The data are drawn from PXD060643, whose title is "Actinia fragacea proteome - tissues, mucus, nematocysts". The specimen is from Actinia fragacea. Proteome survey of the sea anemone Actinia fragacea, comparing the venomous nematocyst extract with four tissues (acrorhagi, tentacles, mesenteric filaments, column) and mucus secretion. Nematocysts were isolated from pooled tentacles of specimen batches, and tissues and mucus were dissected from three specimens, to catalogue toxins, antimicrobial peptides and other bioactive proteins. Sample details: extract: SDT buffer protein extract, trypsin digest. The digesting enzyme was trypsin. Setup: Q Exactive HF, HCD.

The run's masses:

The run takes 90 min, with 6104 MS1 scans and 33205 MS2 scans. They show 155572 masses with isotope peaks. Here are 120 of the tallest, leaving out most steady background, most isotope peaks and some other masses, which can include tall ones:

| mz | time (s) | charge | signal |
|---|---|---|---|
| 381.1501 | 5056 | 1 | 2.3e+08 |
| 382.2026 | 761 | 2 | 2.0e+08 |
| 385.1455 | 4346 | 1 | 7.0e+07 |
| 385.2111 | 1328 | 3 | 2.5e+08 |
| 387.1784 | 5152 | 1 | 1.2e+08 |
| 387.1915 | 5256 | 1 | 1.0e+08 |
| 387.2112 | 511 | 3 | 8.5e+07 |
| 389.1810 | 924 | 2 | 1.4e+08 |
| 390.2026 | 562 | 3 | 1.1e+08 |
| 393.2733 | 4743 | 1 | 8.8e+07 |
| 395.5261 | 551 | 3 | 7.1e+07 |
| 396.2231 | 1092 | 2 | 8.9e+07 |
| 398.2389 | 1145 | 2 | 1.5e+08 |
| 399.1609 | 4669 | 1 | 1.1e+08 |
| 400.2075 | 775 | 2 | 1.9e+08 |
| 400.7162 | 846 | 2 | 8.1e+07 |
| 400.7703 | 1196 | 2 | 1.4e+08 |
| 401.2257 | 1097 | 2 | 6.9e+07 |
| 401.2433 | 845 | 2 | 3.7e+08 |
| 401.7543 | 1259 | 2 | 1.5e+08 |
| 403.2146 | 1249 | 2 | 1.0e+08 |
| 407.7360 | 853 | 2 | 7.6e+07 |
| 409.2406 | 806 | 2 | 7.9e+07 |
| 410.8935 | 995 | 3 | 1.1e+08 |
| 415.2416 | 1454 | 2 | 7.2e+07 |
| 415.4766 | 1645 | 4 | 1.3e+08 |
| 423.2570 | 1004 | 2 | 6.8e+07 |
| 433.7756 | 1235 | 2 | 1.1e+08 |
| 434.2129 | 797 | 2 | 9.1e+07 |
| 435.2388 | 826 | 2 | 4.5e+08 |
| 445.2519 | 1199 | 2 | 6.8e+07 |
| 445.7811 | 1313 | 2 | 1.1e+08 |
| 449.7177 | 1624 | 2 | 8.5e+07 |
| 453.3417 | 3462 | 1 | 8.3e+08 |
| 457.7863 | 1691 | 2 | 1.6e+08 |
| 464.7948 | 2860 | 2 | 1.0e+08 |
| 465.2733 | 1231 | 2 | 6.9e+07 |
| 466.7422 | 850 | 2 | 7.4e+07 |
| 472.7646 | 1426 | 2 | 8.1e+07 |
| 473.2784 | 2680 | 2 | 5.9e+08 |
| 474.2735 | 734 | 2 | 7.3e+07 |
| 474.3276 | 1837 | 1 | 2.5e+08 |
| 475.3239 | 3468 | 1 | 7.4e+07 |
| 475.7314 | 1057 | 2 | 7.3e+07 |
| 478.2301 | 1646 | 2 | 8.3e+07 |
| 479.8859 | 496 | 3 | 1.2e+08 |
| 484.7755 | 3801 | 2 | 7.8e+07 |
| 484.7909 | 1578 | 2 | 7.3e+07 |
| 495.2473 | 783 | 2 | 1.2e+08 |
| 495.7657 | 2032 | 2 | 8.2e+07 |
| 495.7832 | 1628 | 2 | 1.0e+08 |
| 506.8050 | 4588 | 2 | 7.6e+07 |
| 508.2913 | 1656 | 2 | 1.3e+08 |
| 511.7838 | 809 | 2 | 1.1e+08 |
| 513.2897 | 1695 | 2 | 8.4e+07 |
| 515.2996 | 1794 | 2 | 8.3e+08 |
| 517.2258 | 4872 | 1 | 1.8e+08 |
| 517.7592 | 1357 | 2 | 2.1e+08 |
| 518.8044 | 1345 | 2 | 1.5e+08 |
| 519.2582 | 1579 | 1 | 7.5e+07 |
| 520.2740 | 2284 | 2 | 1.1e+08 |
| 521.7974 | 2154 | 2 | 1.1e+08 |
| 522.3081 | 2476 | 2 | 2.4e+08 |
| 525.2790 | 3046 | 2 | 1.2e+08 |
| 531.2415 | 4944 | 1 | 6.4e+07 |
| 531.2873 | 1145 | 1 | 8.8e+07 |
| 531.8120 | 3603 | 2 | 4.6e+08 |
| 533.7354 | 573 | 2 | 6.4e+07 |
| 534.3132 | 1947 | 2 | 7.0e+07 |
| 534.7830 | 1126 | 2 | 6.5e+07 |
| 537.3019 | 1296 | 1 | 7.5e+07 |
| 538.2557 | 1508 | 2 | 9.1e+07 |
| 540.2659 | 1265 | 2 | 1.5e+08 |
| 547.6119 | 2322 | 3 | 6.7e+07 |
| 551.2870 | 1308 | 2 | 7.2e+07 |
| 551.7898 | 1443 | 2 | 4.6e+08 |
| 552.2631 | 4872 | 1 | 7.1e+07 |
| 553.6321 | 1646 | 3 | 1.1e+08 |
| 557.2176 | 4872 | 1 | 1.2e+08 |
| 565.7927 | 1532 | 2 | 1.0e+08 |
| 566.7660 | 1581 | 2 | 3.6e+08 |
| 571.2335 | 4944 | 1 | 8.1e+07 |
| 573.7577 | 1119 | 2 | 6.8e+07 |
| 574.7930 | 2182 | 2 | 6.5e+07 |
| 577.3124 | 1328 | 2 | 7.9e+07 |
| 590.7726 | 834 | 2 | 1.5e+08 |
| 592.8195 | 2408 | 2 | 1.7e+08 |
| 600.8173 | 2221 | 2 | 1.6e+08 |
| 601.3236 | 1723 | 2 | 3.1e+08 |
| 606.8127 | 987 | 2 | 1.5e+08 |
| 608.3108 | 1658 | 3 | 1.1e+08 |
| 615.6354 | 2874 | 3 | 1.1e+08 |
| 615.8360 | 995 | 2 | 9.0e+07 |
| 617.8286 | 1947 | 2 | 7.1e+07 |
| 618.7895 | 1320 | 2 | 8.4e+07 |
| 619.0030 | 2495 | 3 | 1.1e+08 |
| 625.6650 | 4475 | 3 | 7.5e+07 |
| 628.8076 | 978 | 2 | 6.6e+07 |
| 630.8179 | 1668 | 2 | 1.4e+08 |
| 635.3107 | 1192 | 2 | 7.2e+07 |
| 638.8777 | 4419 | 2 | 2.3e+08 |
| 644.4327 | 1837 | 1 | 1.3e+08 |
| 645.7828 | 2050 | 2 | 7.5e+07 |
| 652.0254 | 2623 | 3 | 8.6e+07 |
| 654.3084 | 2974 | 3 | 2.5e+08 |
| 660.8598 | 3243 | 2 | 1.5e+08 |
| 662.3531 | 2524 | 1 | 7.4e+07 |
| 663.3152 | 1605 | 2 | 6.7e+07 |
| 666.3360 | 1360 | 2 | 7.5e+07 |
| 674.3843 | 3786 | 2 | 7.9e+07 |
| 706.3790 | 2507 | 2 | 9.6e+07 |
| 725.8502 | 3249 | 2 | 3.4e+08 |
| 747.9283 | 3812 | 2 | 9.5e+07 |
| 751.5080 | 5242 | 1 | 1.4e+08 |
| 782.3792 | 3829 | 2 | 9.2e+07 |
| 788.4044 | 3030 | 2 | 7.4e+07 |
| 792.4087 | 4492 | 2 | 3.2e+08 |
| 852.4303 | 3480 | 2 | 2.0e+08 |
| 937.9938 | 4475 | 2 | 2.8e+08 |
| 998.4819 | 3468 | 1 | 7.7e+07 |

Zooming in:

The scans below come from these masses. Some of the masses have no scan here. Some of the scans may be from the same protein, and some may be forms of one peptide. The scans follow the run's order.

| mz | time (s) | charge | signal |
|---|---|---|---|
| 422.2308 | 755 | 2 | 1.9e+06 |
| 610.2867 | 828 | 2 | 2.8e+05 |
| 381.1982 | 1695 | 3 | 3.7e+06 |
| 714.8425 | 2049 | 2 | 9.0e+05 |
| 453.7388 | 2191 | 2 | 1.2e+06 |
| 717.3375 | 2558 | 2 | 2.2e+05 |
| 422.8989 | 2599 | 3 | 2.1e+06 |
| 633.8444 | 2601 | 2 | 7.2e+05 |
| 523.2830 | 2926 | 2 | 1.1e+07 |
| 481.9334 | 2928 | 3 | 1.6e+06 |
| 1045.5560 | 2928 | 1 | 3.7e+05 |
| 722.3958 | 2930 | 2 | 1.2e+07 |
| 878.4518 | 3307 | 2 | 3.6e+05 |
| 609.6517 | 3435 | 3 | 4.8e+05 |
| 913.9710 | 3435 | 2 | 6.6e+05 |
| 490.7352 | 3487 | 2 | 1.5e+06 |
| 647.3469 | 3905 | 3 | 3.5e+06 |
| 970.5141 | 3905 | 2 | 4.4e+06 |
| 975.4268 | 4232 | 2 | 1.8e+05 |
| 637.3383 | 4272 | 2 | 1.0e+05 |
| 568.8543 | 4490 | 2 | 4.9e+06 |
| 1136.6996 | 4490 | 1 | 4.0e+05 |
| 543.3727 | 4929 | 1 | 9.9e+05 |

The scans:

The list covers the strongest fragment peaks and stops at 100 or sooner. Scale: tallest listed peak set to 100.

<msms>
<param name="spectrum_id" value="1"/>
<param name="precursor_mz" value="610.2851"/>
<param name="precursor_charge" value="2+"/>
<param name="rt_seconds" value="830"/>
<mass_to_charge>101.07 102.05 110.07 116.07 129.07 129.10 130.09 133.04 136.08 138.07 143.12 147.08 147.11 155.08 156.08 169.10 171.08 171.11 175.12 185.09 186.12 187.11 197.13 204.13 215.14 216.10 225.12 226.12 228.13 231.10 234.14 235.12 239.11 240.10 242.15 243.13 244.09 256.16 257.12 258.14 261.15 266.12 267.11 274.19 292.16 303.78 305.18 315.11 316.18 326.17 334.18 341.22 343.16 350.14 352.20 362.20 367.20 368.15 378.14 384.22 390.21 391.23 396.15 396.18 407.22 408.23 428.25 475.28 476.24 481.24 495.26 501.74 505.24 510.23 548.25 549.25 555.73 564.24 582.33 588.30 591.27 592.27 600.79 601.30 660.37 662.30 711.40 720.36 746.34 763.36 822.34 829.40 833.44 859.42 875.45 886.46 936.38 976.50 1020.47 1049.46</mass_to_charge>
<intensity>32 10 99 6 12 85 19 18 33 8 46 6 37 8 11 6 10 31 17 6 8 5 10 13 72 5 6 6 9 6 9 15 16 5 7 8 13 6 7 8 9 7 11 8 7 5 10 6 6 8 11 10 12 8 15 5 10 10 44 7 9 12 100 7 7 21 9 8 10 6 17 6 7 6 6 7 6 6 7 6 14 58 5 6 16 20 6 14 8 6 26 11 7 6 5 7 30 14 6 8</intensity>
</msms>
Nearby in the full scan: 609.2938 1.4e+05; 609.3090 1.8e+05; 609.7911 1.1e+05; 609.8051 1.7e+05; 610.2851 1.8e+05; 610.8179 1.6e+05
Identified fragments:
- 147.11: y1
- 204.13: y2
- 261.15: y3
- 362.20: y4
- 476.24: y5
- 591.27: y6
- 662.30: y7
- 822.34: y8
- 936.38: y9
- 1049.46: y10
- 171.11: b2
- 129.10: y1-H2O
- 130.09: y1-NH3
- 186.12: y2-H2O
- 187.11: y2-NH3
- 143.12: a2
- 133.04: immonium C(cam)
Rank 1: AVINC[+57.0215]ADNTGGK, probability 0.90
Protein: Large ribosomal subunit protein uL14 (LOC116295442, A0A6P8HUQ6, Actinia tenebrosa)

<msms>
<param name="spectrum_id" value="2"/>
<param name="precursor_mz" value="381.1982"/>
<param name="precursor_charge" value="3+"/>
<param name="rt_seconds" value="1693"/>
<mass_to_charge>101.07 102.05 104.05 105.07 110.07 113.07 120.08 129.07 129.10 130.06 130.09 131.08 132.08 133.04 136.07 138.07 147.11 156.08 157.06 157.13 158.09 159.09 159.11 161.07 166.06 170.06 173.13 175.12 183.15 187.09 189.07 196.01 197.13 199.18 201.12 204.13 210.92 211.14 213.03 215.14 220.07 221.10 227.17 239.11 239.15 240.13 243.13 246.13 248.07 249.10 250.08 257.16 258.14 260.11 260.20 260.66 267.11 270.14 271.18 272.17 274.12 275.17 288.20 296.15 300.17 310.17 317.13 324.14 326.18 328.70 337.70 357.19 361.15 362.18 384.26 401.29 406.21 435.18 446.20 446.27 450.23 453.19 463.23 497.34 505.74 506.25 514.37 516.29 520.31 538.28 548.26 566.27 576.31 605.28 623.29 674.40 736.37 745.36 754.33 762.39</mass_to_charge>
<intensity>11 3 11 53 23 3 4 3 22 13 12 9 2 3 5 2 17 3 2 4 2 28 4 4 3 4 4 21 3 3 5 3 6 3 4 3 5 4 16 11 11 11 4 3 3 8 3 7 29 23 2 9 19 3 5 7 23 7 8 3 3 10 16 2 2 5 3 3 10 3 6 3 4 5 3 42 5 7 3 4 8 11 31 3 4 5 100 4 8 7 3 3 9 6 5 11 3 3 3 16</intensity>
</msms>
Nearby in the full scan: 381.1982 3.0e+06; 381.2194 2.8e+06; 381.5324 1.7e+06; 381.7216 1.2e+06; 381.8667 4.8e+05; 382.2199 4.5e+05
Identified fragments:
- 147.11: y1
- 275.17: y2
- 406.21: y3
- 463.23: y4
- 576.31: y5
- 762.39: y6
- 450.23: y7^2+
- 243.13: b2
- 566.27: b4
- 736.37: b6
- 129.10: y1-H2O
- 130.09: y1-NH3
- 257.16: y2-H2O
- 258.14: y2-NH3
- 446.20: y4-NH3
- 745.36: y6-NH3
- 505.74: y8-H2O^2+
- 362.18: b3-H2O
- 548.26: b4-H2O
- 215.14: a2
- 538.28: a4
- 317.13: GMQ internal
- 357.19: WLG internal
- 435.18: EHW-H2O internal
- 453.19: EHW internal
- 101.07: immonium Q
- 102.05: immonium E
- 104.05: immonium M
- 110.07: immonium H
- 159.09: immonium W
- 506.25: y8-H2O^2+ isotope
Rank 1: LEHWLGMQK, probability 0.99
Protein: phosphoenolpyruvate carboxykinase (GTP) (LOC116303070, A0A6P8IMW7, Actinia tenebrosa)

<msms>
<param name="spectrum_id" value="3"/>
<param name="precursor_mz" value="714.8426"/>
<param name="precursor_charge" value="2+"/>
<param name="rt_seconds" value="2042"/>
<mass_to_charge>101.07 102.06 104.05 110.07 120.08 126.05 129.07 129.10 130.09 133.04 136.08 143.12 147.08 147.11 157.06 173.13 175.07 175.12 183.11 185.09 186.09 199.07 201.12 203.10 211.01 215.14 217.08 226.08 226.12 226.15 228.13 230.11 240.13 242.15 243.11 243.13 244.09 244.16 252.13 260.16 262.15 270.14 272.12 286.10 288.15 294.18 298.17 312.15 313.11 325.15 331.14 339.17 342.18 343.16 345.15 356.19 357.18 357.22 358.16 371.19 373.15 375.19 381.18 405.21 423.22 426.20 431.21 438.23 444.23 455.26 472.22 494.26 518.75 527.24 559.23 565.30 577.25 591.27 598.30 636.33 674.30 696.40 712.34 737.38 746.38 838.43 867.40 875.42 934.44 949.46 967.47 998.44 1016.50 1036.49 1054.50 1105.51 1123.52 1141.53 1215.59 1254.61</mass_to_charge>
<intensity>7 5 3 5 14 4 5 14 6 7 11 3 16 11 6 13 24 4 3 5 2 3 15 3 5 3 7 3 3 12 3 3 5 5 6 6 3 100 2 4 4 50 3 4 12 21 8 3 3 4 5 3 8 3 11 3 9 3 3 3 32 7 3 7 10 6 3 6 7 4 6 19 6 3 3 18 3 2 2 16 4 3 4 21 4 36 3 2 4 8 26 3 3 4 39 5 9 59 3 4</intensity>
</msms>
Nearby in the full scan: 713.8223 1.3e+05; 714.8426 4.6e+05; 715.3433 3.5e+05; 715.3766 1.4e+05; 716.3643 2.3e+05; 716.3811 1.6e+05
Identified fragments:
- 147.11: y1
- 294.18: y2
- 423.22: y3
- 494.26: y4
- 565.30: y5
- 636.33: y6
- 737.38: y7
- 838.43: y8
- 967.47: y9
- 1054.50: y10
- 1141.53: y11
- 1254.61: y12
- 175.07: b2
- 288.15: b3
- 375.19: b4
- 129.10: y1-H2O
- 130.09: y1-NH3
- 405.21: y3-H2O
- 949.46: y9-H2O
- 1036.49: y10-H2O
- 518.75: y10-H2O^2+
- 1123.52: y11-H2O
- 157.06: b2-H2O
- 270.14: b3-H2O
- 357.18: b4-H2O
- 674.30: b7-H2O
- 147.08: a2
- 260.16: a3
- 173.13: SL-CO internal
- 183.11: SL-H2O internal
- 185.09: TT-H2O internal
- 199.07: SE-H2O internal
- 201.12: SL internal
- 203.10: TT internal
- 217.08: SE internal
- 272.12: AAE internal
- 343.16: AAAE internal
- 102.06: immonium E
- 120.08: immonium F
Rank 1: SSLSSETTAAAEFK, probability 0.99
Protein: phosphoenolpyruvate carboxykinase (GTP) (LOC116303070, A0A6P8IMW7, Actinia tenebrosa)

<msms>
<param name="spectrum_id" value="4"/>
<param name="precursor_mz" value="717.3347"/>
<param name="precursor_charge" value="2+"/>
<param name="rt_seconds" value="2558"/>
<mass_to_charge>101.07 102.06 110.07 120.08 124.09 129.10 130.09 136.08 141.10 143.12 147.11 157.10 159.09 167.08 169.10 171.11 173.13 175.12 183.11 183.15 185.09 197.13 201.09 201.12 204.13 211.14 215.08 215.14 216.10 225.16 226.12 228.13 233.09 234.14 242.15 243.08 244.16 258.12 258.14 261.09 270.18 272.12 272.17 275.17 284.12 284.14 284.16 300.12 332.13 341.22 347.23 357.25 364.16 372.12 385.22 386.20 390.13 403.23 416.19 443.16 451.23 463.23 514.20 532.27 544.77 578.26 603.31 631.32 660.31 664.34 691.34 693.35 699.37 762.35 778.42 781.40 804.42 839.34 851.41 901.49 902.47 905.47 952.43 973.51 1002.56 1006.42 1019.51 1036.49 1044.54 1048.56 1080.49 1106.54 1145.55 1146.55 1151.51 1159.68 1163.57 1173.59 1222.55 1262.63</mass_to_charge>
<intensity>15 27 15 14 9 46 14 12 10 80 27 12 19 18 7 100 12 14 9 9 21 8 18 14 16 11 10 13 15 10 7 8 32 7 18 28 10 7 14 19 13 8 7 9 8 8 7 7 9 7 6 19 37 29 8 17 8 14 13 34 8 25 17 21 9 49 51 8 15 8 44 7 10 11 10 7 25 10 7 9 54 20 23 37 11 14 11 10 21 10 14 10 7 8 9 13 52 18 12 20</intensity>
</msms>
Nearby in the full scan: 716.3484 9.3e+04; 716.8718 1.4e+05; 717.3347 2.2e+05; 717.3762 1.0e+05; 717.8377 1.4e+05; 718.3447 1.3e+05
Identified fragments:
- 147.11: y1
- 275.17: y2
- 403.23: y3
- 532.27: y4
- 603.31: y5
- 902.47: y7
- 973.51: y8
- 1044.54: y9
- 1173.59: y10
- 261.09: b2
- 390.13: b3
- 129.10: y1-H2O
- 130.09: y1-NH3
- 258.14: y2-NH3
- 385.22: y3-H2O
- 386.20: y3-NH3
- 699.37: y6-NH3
- 243.08: b2-H2O
- 372.12: b3-H2O
- 443.16: b4-H2O
- 514.20: b5-H2O
- 102.06: a1
- 233.09: a2
- 272.12: EAA internal
- 332.13: MEA internal
- 101.07: immonium Q
- 159.09: immonium W
Rank 1: EMEAAWLAEQQK, probability 0.90
Protein: Cilia- and flagella-associated protein 53 (LOC116300754, A0A6P8IFR8, Actinia tenebrosa)

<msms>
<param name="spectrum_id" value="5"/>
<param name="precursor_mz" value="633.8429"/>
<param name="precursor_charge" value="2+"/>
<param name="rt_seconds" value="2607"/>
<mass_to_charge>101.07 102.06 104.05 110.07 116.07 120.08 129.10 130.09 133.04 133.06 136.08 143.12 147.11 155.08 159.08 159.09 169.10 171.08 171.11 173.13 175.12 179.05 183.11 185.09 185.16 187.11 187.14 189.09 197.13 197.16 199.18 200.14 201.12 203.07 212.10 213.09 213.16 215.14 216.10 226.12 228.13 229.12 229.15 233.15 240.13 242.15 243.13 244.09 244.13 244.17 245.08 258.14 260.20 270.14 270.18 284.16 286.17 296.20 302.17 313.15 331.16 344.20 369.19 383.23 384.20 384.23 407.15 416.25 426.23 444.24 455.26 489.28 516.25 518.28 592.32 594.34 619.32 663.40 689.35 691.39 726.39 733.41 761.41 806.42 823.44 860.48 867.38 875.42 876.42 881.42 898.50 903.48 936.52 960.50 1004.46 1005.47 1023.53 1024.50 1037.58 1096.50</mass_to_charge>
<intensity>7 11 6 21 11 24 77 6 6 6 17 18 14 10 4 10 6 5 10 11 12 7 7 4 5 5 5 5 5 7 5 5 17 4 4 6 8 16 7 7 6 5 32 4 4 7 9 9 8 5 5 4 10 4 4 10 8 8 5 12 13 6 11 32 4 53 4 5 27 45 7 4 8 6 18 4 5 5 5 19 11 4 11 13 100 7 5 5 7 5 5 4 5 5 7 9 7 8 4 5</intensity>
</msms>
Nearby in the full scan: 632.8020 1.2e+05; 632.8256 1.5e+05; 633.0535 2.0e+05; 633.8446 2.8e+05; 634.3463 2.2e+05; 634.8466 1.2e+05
Identified fragments:
- 133.06: y1
- 369.19: y3
- 516.25: y4
- 726.39: y6
- 823.44: y7
- 936.52: y8
- 203.07: b2
- 331.16: b3
- 444.24: b4
- 898.50: b8
- 518.28: b9^2+
- 806.42: y7-NH3
- 313.15: b3-H2O
- 426.23: b4-H2O
- 733.41: b7-H2O
- 416.25: a4
- 384.20: FHV internal
- 455.26: PPIF internal
- 592.32: PPIFH internal
- 594.34: PIFHV internal
- 691.39: PPIFHV internal
- 110.07: immonium H
- 120.08: immonium F
Rank 1: SDKLPPIFHVN, probability 0.99
Protein: phosphoenolpyruvate carboxykinase (GTP) (LOC116303070, A0A6P8IMW7, Actinia tenebrosa)

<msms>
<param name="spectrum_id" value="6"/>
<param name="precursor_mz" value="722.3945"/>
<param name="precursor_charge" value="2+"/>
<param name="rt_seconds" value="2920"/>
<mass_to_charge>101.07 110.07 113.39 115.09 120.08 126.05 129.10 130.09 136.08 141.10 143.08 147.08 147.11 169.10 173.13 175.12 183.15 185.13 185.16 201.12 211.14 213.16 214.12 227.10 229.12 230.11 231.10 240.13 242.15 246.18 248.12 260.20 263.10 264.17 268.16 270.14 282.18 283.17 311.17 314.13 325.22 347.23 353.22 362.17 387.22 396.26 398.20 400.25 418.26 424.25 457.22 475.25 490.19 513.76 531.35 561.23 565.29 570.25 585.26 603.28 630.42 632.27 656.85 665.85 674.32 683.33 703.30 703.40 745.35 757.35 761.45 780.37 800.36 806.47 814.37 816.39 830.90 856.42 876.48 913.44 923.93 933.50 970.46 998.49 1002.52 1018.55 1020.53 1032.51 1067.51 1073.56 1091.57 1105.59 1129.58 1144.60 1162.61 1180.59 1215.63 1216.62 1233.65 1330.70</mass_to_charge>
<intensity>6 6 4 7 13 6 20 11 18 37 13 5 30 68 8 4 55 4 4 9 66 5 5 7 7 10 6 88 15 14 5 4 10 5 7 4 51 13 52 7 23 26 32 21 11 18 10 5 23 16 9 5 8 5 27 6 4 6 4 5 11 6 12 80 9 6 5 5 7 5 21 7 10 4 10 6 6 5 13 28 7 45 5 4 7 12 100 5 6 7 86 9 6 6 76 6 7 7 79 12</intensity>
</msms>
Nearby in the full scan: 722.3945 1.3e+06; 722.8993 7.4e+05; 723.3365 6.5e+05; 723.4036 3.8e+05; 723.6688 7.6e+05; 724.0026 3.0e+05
Identified fragments:
- 147.11: y1
- 246.18: y2
- 347.23: y3
- 418.26: y4
- 531.35: y5
- 630.42: y6
- 761.45: y7
- 876.48: y8
- 933.50: y9
- 1020.53: y10
- 1091.57: y11
- 1162.61: y12
- 1233.65: y13
- 1330.70: y14
- 665.85: y14^2+
- 211.14: b2
- 282.18: b3
- 353.22: b4
- 424.25: b5
- 683.33: b8
- 814.37: b9
- 913.44: b10
- 129.10: y1-H2O
- 130.09: y1-NH3
- 400.25: y4-H2O
- 1002.52: y10-H2O
- 1073.56: y11-H2O
- 1144.60: y12-H2O
- 1215.63: y13-H2O
- 1216.62: y13-NH3
- 656.85: y14-H2O^2+
- 264.17: b3-H2O
- 1180.59: b13-H2O
- 183.15: a2
- 325.22: a4
- 396.26: a5
- 115.09: AA-CO internal
- 141.10: PA-CO internal
- 143.08: AA internal
- 169.10: PA internal
- 173.13: TV-CO internal
- 185.13: LA internal
- 185.16: VL-CO internal
- 201.12: TV internal
- 213.16: VL internal
- 214.12: AAA internal
- 230.11: AAS internal
- 240.13: PAA internal
- 311.17: PAAA internal
- 398.20: PAAAS internal
Rank 1: LPAAASGDMVLATVK, probability 0.99
Protein: Large ribosomal subunit protein uL14 (LOC116295442, A0A6P8HUQ6, Actinia tenebrosa)

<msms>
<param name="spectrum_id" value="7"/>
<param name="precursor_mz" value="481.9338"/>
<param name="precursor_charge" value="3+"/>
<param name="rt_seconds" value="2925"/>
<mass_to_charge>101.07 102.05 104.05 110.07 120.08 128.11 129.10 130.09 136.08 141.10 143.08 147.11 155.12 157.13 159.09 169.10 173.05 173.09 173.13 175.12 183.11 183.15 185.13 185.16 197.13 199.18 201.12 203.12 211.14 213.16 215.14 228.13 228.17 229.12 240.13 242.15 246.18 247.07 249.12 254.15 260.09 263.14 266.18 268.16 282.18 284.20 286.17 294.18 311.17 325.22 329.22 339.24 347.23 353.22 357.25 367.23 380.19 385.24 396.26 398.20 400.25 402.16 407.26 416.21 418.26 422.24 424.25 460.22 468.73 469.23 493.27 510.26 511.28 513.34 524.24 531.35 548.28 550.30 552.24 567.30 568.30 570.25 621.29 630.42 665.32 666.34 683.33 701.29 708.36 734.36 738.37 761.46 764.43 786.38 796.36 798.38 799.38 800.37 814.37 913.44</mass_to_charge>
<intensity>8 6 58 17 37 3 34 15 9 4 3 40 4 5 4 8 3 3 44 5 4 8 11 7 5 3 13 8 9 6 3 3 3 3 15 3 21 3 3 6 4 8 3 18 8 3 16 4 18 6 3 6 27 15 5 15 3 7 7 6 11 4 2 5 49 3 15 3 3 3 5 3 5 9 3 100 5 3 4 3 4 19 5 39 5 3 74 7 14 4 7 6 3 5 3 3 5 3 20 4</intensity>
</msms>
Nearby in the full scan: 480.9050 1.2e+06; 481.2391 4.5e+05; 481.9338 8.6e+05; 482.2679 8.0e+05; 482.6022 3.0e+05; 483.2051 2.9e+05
Same neutral mass as scan 6, in a different charge state and at about the same time. Recurring here: that scan's b10, y1, y2, y3, y4, y5, y6 and y7.
Identified fragments:
- 147.11: y1
- 246.18: y2
- 347.23: y3
- 418.26: y4
- 531.35: y5
- 266.18: y5^2+
- 630.42: y6
- 761.46: y7
- 211.14: b2
- 282.18: b3
- 353.22: b4
- 424.25: b5
- 511.28: b6
- 568.30: b7
- 683.33: b8
- 814.37: b9
- 913.44: b10
- 129.10: y1-H2O
- 130.09: y1-NH3
- 228.17: y2-H2O
- 329.22: y3-H2O
- 400.25: y4-H2O
- 201.12: y4-NH3^2+
- 513.34: y5-H2O
- 493.27: b6-H2O
- 550.30: b7-H2O
- 665.32: b8-H2O
- 796.36: b9-H2O
- 183.15: a2
- 325.22: a4
- 396.26: a5
- 786.38: a9
- 141.10: PA-CO internal
- 143.08: AA internal
- 157.13: LA-CO internal
- 169.10: PA internal
- 173.05: GD internal
- 173.09: AT internal
- 185.13: LA internal
- 185.16: VL-CO internal
- 213.16: VL internal
- 240.13: PAA internal
- 247.07: DM internal
- 260.09: SGD internal
- 268.16: LAT-H2O internal
- 284.20: VLA internal
- 286.17: LAT internal
- 311.17: PAAA internal
- 385.24: VLAT internal
- 398.20: PAAAS internal
- 104.05: immonium M
Rank 1: LPAAASGDMVLATVK, probability 0.98
Protein: Large ribosomal subunit protein uL14 (LOC116295442, A0A6P8HUQ6, Actinia tenebrosa)

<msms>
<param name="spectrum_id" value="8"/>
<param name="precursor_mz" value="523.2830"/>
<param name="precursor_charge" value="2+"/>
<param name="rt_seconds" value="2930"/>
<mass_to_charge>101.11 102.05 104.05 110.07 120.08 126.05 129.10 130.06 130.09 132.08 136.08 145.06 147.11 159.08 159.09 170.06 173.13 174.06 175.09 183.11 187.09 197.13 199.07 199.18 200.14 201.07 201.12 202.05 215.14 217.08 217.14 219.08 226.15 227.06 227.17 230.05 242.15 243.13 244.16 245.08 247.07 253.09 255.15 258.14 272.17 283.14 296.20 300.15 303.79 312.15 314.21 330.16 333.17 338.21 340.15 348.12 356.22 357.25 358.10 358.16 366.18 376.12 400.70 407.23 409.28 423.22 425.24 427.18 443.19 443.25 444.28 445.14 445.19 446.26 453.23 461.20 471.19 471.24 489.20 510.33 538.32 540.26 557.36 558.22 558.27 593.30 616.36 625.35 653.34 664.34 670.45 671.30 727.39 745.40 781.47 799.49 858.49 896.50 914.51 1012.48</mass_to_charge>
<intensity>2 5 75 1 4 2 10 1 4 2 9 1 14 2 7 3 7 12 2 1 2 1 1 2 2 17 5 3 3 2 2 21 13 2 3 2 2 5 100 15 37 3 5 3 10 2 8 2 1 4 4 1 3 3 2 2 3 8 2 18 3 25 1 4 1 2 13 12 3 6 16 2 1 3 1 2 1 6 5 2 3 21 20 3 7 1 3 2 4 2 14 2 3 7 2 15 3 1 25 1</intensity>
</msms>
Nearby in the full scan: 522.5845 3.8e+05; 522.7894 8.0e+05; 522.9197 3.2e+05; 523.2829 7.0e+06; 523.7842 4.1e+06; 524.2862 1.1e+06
Identified fragments:
- 147.11: y1
- 244.16: y2
- 357.25: y3
- 444.28: y4
- 557.36: y5
- 670.45: y6
- 799.49: y7
- 914.51: y8
- 247.07: b2
- 376.12: b3
- 489.20: b4
- 129.10: y1-H2O
- 130.09: y1-NH3
- 226.15: y2-H2O
- 781.47: y7-H2O
- 896.50: y8-H2O
- 358.10: b3-H2O
- 471.19: b4-H2O
- 671.30: b6-H2O
- 219.08: a2
- 348.12: a3
- 461.20: a4
- 173.13: LS-CO internal
- 183.11: LS-H2O internal
- 199.18: LL-CO internal
- 201.12: LS internal
- 215.14: EL-CO internal
- 217.08: DE-CO internal
- 227.06: DE-H2O internal
- 227.17: LL internal
- 243.13: EL internal
- 245.08: DE internal
- 296.20: LLS-H2O internal
- 314.21: LLS internal
- 338.21: ELL-H2O internal
- 340.15: DEL-H2O internal
- 356.22: ELL internal
- 358.16: DEL internal
- 443.25: ELLS internal
- 471.24: DELL internal
- 101.11: immonium K
- 102.05: immonium E
- 104.05: immonium M
Rank 1: MDELLSIPK, probability 0.99
Protein: phosphoenolpyruvate carboxykinase (GTP) (LOC116303070, A0A6P8IMW7, Actinia tenebrosa)

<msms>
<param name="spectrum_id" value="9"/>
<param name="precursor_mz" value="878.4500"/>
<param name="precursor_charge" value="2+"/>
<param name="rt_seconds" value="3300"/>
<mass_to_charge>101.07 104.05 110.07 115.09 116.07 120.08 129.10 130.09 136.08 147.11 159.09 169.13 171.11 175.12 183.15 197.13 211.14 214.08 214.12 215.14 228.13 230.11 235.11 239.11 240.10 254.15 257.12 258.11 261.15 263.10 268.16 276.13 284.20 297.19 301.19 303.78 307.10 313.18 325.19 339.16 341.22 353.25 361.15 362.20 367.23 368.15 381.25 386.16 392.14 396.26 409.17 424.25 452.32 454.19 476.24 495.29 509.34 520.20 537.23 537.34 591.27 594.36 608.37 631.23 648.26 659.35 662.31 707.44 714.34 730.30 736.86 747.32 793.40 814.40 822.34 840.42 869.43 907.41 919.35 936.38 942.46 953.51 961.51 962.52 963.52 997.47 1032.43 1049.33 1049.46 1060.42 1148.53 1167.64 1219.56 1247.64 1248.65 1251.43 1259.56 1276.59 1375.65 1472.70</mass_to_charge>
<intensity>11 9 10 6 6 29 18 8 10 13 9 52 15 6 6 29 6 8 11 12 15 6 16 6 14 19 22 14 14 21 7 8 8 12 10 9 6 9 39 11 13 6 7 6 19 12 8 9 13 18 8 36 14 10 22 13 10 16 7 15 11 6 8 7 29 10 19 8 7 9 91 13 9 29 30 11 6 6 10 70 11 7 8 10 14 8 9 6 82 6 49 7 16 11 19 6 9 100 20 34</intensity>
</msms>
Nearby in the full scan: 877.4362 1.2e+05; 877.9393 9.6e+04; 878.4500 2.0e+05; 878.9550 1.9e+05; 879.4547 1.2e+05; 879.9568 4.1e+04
Against scan 1, this peptide measures about 536.33 Da heavier. Recurring here: scan 1's y3, y4, y5, y6, y7, y8, y9 and y10. Shifted by that mass: scan 1's b2 to 707.44 (b8 here).
Identified fragments:
- 147.11: y1
- 261.15: y3
- 362.20: y4
- 476.24: y5
- 591.27: y6
- 662.31: y7
- 822.34: y8
- 936.38: y9
- 1049.46: y10
- 1148.53: y11
- 1219.56: y12
- 1276.59: y13
- 1375.65: y14
- 1472.70: y15
- 736.86: y15^2+
- 793.40: y16^2+
- 171.11: b2
- 284.20: b3
- 381.25: b4
- 537.34: b6
- 608.37: b7
- 707.44: b8
- 129.10: y1-H2O
- 130.09: y1-NH3
- 919.35: y9-NH3
- 1032.43: y10-NH3
- 1259.56: y13-NH3
- 353.25: a4
- 509.34: a6
- 169.13: PV-CO internal
- 183.15: LP-CO internal
- 197.13: PV internal
- 211.14: LP internal
- 228.13: IN internal
- 254.15: PVG internal
- 268.16: GLP internal
- 325.19: PVGA internal
- 341.22: GAVI internal
- 367.23: GLPV internal
- 424.25: PVGAV internal
Rank 1: LGLPVGAVINC[+57.0215]ADNTGGK, probability 0.99
Protein: Large ribosomal subunit protein uL14 (LOC116295442, A0A6P8HUQ6, Actinia tenebrosa)

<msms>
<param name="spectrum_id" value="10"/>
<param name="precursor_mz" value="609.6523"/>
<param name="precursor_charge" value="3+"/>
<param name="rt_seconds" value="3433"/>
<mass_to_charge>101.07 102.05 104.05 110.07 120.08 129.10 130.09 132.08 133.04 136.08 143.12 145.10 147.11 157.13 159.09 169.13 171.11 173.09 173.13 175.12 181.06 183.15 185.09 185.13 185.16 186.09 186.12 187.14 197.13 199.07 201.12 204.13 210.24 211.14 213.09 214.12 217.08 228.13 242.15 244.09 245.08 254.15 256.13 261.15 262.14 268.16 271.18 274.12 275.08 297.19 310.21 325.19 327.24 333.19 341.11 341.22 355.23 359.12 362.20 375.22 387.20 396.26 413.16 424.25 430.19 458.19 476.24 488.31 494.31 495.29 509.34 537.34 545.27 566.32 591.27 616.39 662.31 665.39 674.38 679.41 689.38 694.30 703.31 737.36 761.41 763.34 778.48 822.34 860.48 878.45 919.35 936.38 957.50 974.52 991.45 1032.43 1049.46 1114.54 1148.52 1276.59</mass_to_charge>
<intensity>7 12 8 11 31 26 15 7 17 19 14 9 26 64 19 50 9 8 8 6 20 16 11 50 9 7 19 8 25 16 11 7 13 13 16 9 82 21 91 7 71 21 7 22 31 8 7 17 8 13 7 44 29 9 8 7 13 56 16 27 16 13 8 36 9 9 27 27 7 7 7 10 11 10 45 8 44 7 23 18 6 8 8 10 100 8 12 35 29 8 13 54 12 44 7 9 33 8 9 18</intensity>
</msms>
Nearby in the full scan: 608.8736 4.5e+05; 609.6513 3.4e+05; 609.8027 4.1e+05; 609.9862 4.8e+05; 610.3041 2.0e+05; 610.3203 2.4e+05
Relative to scan 9, this peptide measures about 71.05 Da heavier. Recurring here: scan 9's y5, y6, y7, y8, y9, y10, y11 and y13. Shifted by that mass: that scan's b7 to 679.41 (b8 here), b8 to 778.48 (b9 here).
Identified fragments:
- 147.11: y1
- 204.13: y2
- 261.15: y3
- 362.20: y4
- 476.24: y5
- 591.27: y6
- 662.31: y7
- 822.34: y8
- 936.38: y9
- 1049.46: y10
- 1148.52: y11
- 1276.59: y13
- 878.45: y18^2+
- 185.13: b2
- 242.15: b3
- 355.23: b4
- 679.41: b8
- 778.48: b9
- 129.10: y1-H2O
- 130.09: y1-NH3
- 186.12: y2-H2O
- 173.09: y4-NH3^2+
- 919.35: y9-NH3
- 1032.43: y10-NH3
- 157.13: a2
- 327.24: a4
- 228.13: VGA internal
- 254.15: PVG internal
- 268.16: GLP internal
- 310.21: LPV internal
- 325.19: PVGA internal
- 341.22: GAVI internal
- 424.25: PVGAV internal
- 537.34: PVGAVI internal
- 133.04: immonium C(cam)
Rank 1: ALGLPVGAVINC[+57.0215]ADNTGGK, probability 0.99
Protein: Large ribosomal subunit protein uL14 (LOC116295442, A0A6P8HUQ6, Actinia tenebrosa)

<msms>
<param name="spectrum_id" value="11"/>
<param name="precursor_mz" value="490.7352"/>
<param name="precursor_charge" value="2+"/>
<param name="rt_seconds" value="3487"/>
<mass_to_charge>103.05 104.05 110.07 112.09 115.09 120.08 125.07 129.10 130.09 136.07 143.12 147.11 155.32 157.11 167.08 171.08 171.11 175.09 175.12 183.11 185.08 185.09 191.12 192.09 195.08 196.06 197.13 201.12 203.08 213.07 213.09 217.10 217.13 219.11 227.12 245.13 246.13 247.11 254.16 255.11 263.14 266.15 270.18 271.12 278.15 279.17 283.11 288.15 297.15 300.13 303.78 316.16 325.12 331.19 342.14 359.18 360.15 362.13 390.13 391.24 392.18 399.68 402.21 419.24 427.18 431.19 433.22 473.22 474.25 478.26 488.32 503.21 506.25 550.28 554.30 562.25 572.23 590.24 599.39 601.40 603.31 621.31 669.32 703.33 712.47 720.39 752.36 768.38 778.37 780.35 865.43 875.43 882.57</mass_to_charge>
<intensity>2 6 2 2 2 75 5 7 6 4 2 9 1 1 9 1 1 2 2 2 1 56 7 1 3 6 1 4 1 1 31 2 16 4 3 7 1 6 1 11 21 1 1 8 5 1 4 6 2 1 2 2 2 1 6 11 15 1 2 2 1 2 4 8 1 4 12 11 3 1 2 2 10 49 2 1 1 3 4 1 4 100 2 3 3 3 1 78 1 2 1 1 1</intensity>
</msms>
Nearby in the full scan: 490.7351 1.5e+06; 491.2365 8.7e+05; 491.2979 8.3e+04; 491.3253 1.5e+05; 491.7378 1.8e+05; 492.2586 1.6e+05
Identified fragments:
- 263.14: y2
- 419.24: y3
- 550.28: y4
- 621.31: y5
- 768.38: y6
- 865.43: y7
- 433.22: y7^2+
- 213.09: b2
- 360.15: b3
- 431.19: b4
- 245.13: y2-H2O
- 402.21: y3-NH3
- 195.08: b2-H2O
- 342.14: b3-H2O
- 399.68: b7-NH3^2+
- 185.09: a2
- 175.09: AM-CO internal
- 191.12: FA-CO internal
- 203.08: AM internal
- 219.11: FA internal
- 254.16: RP internal
- 288.15: MR internal
- 316.16: PFA internal
- 359.18: AMR internal
- 506.25: FAMR internal
- 603.31: PFAMR internal
- 104.05: immonium M
- 112.09: immonium R-NH3
- 120.08: immonium F
Rank 1: DPFAMRPF, probability 0.99
Protein: phosphoenolpyruvate carboxykinase (GTP) (LOC116303070, A0A6P8IMW7, Actinia tenebrosa)

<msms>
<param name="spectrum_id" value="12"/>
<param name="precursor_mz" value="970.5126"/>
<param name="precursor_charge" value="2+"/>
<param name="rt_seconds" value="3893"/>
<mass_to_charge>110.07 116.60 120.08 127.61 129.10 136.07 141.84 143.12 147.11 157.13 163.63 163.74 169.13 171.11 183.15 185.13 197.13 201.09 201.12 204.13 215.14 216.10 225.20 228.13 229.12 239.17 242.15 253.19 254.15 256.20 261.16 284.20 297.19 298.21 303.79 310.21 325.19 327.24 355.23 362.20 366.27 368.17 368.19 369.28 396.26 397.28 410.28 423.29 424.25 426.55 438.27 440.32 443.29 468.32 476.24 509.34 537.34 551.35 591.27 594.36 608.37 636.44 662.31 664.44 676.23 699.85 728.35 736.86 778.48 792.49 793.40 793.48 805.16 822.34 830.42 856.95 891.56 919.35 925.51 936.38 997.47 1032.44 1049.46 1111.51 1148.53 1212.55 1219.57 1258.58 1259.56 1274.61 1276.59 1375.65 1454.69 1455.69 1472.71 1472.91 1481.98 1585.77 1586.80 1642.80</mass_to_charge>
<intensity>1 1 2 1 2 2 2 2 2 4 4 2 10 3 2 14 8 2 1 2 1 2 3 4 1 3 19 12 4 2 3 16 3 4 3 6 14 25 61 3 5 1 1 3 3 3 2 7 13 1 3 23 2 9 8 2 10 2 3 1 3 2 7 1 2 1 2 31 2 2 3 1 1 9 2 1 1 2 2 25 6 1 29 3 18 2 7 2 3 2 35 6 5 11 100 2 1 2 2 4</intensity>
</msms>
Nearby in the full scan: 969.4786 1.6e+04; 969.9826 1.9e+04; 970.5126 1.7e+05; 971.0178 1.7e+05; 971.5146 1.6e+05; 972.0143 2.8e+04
Against scan 10, the neutral mass is about 113.08 Da heavier. Recurring here: that scan's y5, y6, y7, y8, y9, y10, y11 and y13. Shifted by that mass: that scan's b2 to 298.21 (b3 here), b3 to 355.23 (b4 here), b4 to 468.32 (b5 here), b8 to 792.49 (b9 here), b9 to 891.56 (b10 here).
Identified fragments:
- 147.11: y1
- 204.13: y2
- 261.16: y3
- 362.20: y4
- 476.24: y5
- 591.27: y6
- 662.31: y7
- 822.34: y8
- 936.38: y9
- 1049.46: y10
- 1148.53: y11
- 1219.57: y12
- 1276.59: y13
- 1375.65: y14
- 1472.71: y15
- 736.86: y15^2+
- 793.40: y16^2+
- 1642.80: y17
- 185.13: b2
- 298.21: b3
- 355.23: b4
- 468.32: b5
- 664.44: b7
- 792.49: b9
- 891.56: b10
- 129.10: y1-H2O
- 919.35: y9-NH3
- 1032.44: y10-NH3
- 1258.58: y13-H2O
- 1259.56: y13-NH3
- 1454.69: y15-H2O
- 1455.69: y15-NH3
- 728.35: y15-NH3^2+
- 157.13: a2
- 327.24: a4
- 440.32: a5
- 636.44: a7
- 143.12: LG-CO internal
- 169.13: PV-CO internal
- 171.11: LG internal
- 197.13: PV internal
- 216.10: NT internal
- 228.13: IN internal
- 242.15: ALG internal
- 254.15: PVG internal
- 284.20: LGL internal
- 310.21: LPV internal
- 325.19: PVGA internal
- 424.25: PVGAV internal
- 537.34: PVGAVI internal
Rank 1: IALGLPVGAVINC[+57.0215]ADNTGGK, probability 0.99
Protein: Large ribosomal subunit protein uL14 (LOC116295442, A0A6P8HUQ6, Actinia tenebrosa)

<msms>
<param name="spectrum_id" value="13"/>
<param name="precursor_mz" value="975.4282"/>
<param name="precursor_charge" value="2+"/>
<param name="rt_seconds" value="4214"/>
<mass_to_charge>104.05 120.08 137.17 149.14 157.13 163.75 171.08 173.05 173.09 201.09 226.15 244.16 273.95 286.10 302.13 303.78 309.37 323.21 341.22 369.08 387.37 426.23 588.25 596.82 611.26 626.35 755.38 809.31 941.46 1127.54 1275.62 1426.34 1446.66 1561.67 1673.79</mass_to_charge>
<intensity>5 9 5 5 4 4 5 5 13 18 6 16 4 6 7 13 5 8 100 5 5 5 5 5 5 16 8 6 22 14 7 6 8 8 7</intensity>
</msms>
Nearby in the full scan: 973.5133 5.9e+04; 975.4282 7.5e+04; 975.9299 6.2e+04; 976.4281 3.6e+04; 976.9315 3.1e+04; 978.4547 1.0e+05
Identified fragments:
- 244.16: y2
- 341.22: y3
- 626.35: y6
- 755.38: y7
- 941.46: y8
- 1127.54: y9
- 1446.66: y12
- 1561.67: y13
- 201.09: b2
- 302.13: b3
- 226.15: y2-H2O
- 323.21: y3-H2O
- 173.09: a2
- 173.05: DG internal
- 120.08: immonium F
Rank 1: AETSDGDFWWEGLDPPK, probability 0.99
Protein: phosphoenolpyruvate carboxykinase (GTP) (LOC116303070, A0A6P8IMW7, Actinia tenebrosa)

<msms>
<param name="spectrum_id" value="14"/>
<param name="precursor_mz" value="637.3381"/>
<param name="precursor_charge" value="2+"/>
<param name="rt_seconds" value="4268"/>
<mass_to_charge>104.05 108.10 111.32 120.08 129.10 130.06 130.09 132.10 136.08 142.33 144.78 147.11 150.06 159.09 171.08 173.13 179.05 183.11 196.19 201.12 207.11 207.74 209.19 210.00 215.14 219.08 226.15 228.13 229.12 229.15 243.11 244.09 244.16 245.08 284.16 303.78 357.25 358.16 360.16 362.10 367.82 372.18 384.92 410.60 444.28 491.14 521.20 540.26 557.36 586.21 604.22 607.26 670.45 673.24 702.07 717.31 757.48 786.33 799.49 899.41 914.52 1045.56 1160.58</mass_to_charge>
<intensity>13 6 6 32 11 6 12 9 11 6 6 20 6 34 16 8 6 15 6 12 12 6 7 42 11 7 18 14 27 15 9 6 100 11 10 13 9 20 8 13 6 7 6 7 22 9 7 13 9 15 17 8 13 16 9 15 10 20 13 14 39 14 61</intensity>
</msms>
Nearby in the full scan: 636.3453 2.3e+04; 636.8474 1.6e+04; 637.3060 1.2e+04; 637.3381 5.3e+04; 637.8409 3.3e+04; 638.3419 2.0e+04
Against scan 8, this peptide measures about 228.11 Da heavier. Recurring here: that scan's y1, y2, y3, y4, y5, y6, y7 and y8. Shifted by that mass: that scan's b3 to 604.22 (b5 here), b4 to 717.31 (b6 here).
Identified fragments:
- 147.11: y1
- 244.16: y2
- 357.25: y3
- 444.28: y4
- 557.36: y5
- 670.45: y6
- 799.49: y7
- 914.52: y8
- 1045.56: y9
- 1160.58: y10
- 229.12: b2
- 360.16: b3
- 604.22: b5
- 717.31: b6
- 129.10: y1-H2O
- 130.09: y1-NH3
- 226.15: y2-H2O
- 586.21: b5-H2O
- 899.41: b8-H2O
- 201.12: a2
- 245.08: DE internal
- 358.16: DEL internal
- 362.10: DMD internal
- 491.14: DMDE internal
- 104.05: immonium M
Rank 1: IDMDELLSIPK, probability 0.99
Protein: phosphoenolpyruvate carboxykinase (GTP) (LOC116303070, A0A6P8IMW7, Actinia tenebrosa)

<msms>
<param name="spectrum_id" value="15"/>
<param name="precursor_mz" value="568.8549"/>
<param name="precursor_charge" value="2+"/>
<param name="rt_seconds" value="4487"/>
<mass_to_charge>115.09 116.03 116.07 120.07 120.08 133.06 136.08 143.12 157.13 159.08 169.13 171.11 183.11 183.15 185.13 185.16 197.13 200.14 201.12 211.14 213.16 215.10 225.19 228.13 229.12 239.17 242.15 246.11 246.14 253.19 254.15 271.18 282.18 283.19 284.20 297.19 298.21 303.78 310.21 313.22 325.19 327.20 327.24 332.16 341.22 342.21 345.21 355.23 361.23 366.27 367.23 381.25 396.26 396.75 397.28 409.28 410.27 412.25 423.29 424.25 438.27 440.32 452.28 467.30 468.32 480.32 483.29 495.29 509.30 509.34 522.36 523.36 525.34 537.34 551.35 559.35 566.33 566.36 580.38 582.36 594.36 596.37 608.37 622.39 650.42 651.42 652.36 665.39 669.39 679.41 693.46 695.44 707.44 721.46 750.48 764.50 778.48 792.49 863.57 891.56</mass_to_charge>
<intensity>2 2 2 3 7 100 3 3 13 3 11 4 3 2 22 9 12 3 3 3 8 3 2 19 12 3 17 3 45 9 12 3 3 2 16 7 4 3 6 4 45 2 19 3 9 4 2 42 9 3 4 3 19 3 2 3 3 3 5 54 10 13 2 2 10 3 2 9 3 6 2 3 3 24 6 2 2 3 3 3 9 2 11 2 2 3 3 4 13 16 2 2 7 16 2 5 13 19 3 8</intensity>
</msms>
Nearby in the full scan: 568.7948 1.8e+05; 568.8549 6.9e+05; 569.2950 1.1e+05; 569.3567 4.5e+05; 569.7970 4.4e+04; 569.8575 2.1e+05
Relative to scan 12, the neutral mass is about 803.32 Da lighter. Shared peaks include scan 12's b2, b3, b4, b5, b9 and b10. Shifted by that mass: that scan's y9 to 133.06 (y1 here), y10 to 246.14 (y2 here), y11 to 345.21 (y3 here), y15 to 669.39 (y7 here).
Identified fragments:
- 133.06: y1
- 246.14: y2
- 345.21: y3
- 669.39: y7
- 185.13: b2
- 298.21: b3
- 355.23: b4
- 468.32: b5
- 721.46: b8
- 792.49: b9
- 891.56: b10
- 116.03: y1-NH3
- 228.13: y2-H2O
- 229.12: y2-NH3
- 327.20: y3-H2O
- 652.36: y7-NH3
- 157.13: a2
- 327.24: a4
- 440.32: a5
- 693.46: a8
- 764.50: a9
- 863.57: a10
- 242.15: ALG internal
- 254.15: PVG internal
- 284.20: LGL internal
- 310.21: LPV internal
- 325.19: PVGA internal
- 341.22: GAVI internal
- 367.23: GLPV internal
- 381.25: LGLP internal
- 424.25: PVGAV internal
- 537.34: PVGAVI internal
Rank 1: IALGLPVGAVIN, probability 0.99
Protein: Large ribosomal subunit protein uL14 (LOC116295442, A0A6P8HUQ6, Actinia tenebrosa)

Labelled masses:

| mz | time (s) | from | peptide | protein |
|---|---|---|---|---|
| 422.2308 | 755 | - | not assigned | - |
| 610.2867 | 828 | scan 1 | AVINC[+57.0215]ADNTGGK | Large ribosomal subunit protein uL14 (A0A6P8HUQ6) |
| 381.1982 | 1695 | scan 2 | LEHWLGMQK | phosphoenolpyruvate carboxykinase (GTP) (A0A6P8IMW7) |
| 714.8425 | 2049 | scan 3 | SSLSSETTAAAEFK | phosphoenolpyruvate carboxykinase (GTP) (A0A6P8IMW7) |
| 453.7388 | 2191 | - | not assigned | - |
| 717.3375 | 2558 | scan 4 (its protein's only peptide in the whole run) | EMEAAWLAEQQK | Cilia- and flagella-associated protein 53 (A0A6P8IFR8) (rests on one peptide) |
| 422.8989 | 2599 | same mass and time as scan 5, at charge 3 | SDKLPPIFHVN | phosphoenolpyruvate carboxykinase (GTP) (A0A6P8IMW7) |
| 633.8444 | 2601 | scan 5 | SDKLPPIFHVN | phosphoenolpyruvate carboxykinase (GTP) (A0A6P8IMW7) |
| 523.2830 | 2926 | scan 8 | MDELLSIPK | phosphoenolpyruvate carboxykinase (GTP) (A0A6P8IMW7) |
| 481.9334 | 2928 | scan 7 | LPAAASGDMVLATVK | Large ribosomal subunit protein uL14 (A0A6P8HUQ6) |
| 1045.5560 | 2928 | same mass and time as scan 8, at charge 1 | MDELLSIPK | phosphoenolpyruvate carboxykinase (GTP) (A0A6P8IMW7) |
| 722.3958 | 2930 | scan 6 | LPAAASGDMVLATVK | Large ribosomal subunit protein uL14 (A0A6P8HUQ6) |
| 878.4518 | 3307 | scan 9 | LGLPVGAVINC[+57.0215]ADNTGGK | Large ribosomal subunit protein uL14 (A0A6P8HUQ6) |
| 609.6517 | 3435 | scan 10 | ALGLPVGAVINC[+57.0215]ADNTGGK | Large ribosomal subunit protein uL14 (A0A6P8HUQ6) |
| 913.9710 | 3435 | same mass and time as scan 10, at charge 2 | ALGLPVGAVINC[+57.0215]ADNTGGK | Large ribosomal subunit protein uL14 (A0A6P8HUQ6) |
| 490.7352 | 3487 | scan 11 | DPFAMRPF | phosphoenolpyruvate carboxykinase (GTP) (A0A6P8IMW7) |
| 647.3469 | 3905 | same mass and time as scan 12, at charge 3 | IALGLPVGAVINC[+57.0215]ADNTGGK | Large ribosomal subunit protein uL14 (A0A6P8HUQ6) |
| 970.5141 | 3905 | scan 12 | IALGLPVGAVINC[+57.0215]ADNTGGK | Large ribosomal subunit protein uL14 (A0A6P8HUQ6) |
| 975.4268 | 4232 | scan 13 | AETSDGDFWWEGLDPPK | phosphoenolpyruvate carboxykinase (GTP) (A0A6P8IMW7) |
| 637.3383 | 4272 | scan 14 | IDMDELLSIPK | phosphoenolpyruvate carboxykinase (GTP) (A0A6P8IMW7) |
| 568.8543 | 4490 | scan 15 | IALGLPVGAVIN | Large ribosomal subunit protein uL14 (A0A6P8HUQ6) |
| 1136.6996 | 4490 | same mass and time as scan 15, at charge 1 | IALGLPVGAVIN | Large ribosomal subunit protein uL14 (A0A6P8HUQ6) |
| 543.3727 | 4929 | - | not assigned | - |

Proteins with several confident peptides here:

- Scans 1, 6, 7, 9, 10, 12 and 15: 6 peptides of Large ribosomal subunit protein uL14 (LOC116295442, A0A6P8HUQ6, Actinia tenebrosa). These scans cover residues 16-35 and 52-66 of its 140 residues.
- Scans 2, 3, 5, 8, 11, 13 and 14: 7 peptides of phosphoenolpyruvate carboxykinase (GTP) (LOC116303070, A0A6P8IMW7, Actinia tenebrosa). These scans cover residues 384-400, 480-493, 500-507, 516-524, 526-536 and 593-603 of its 644 residues.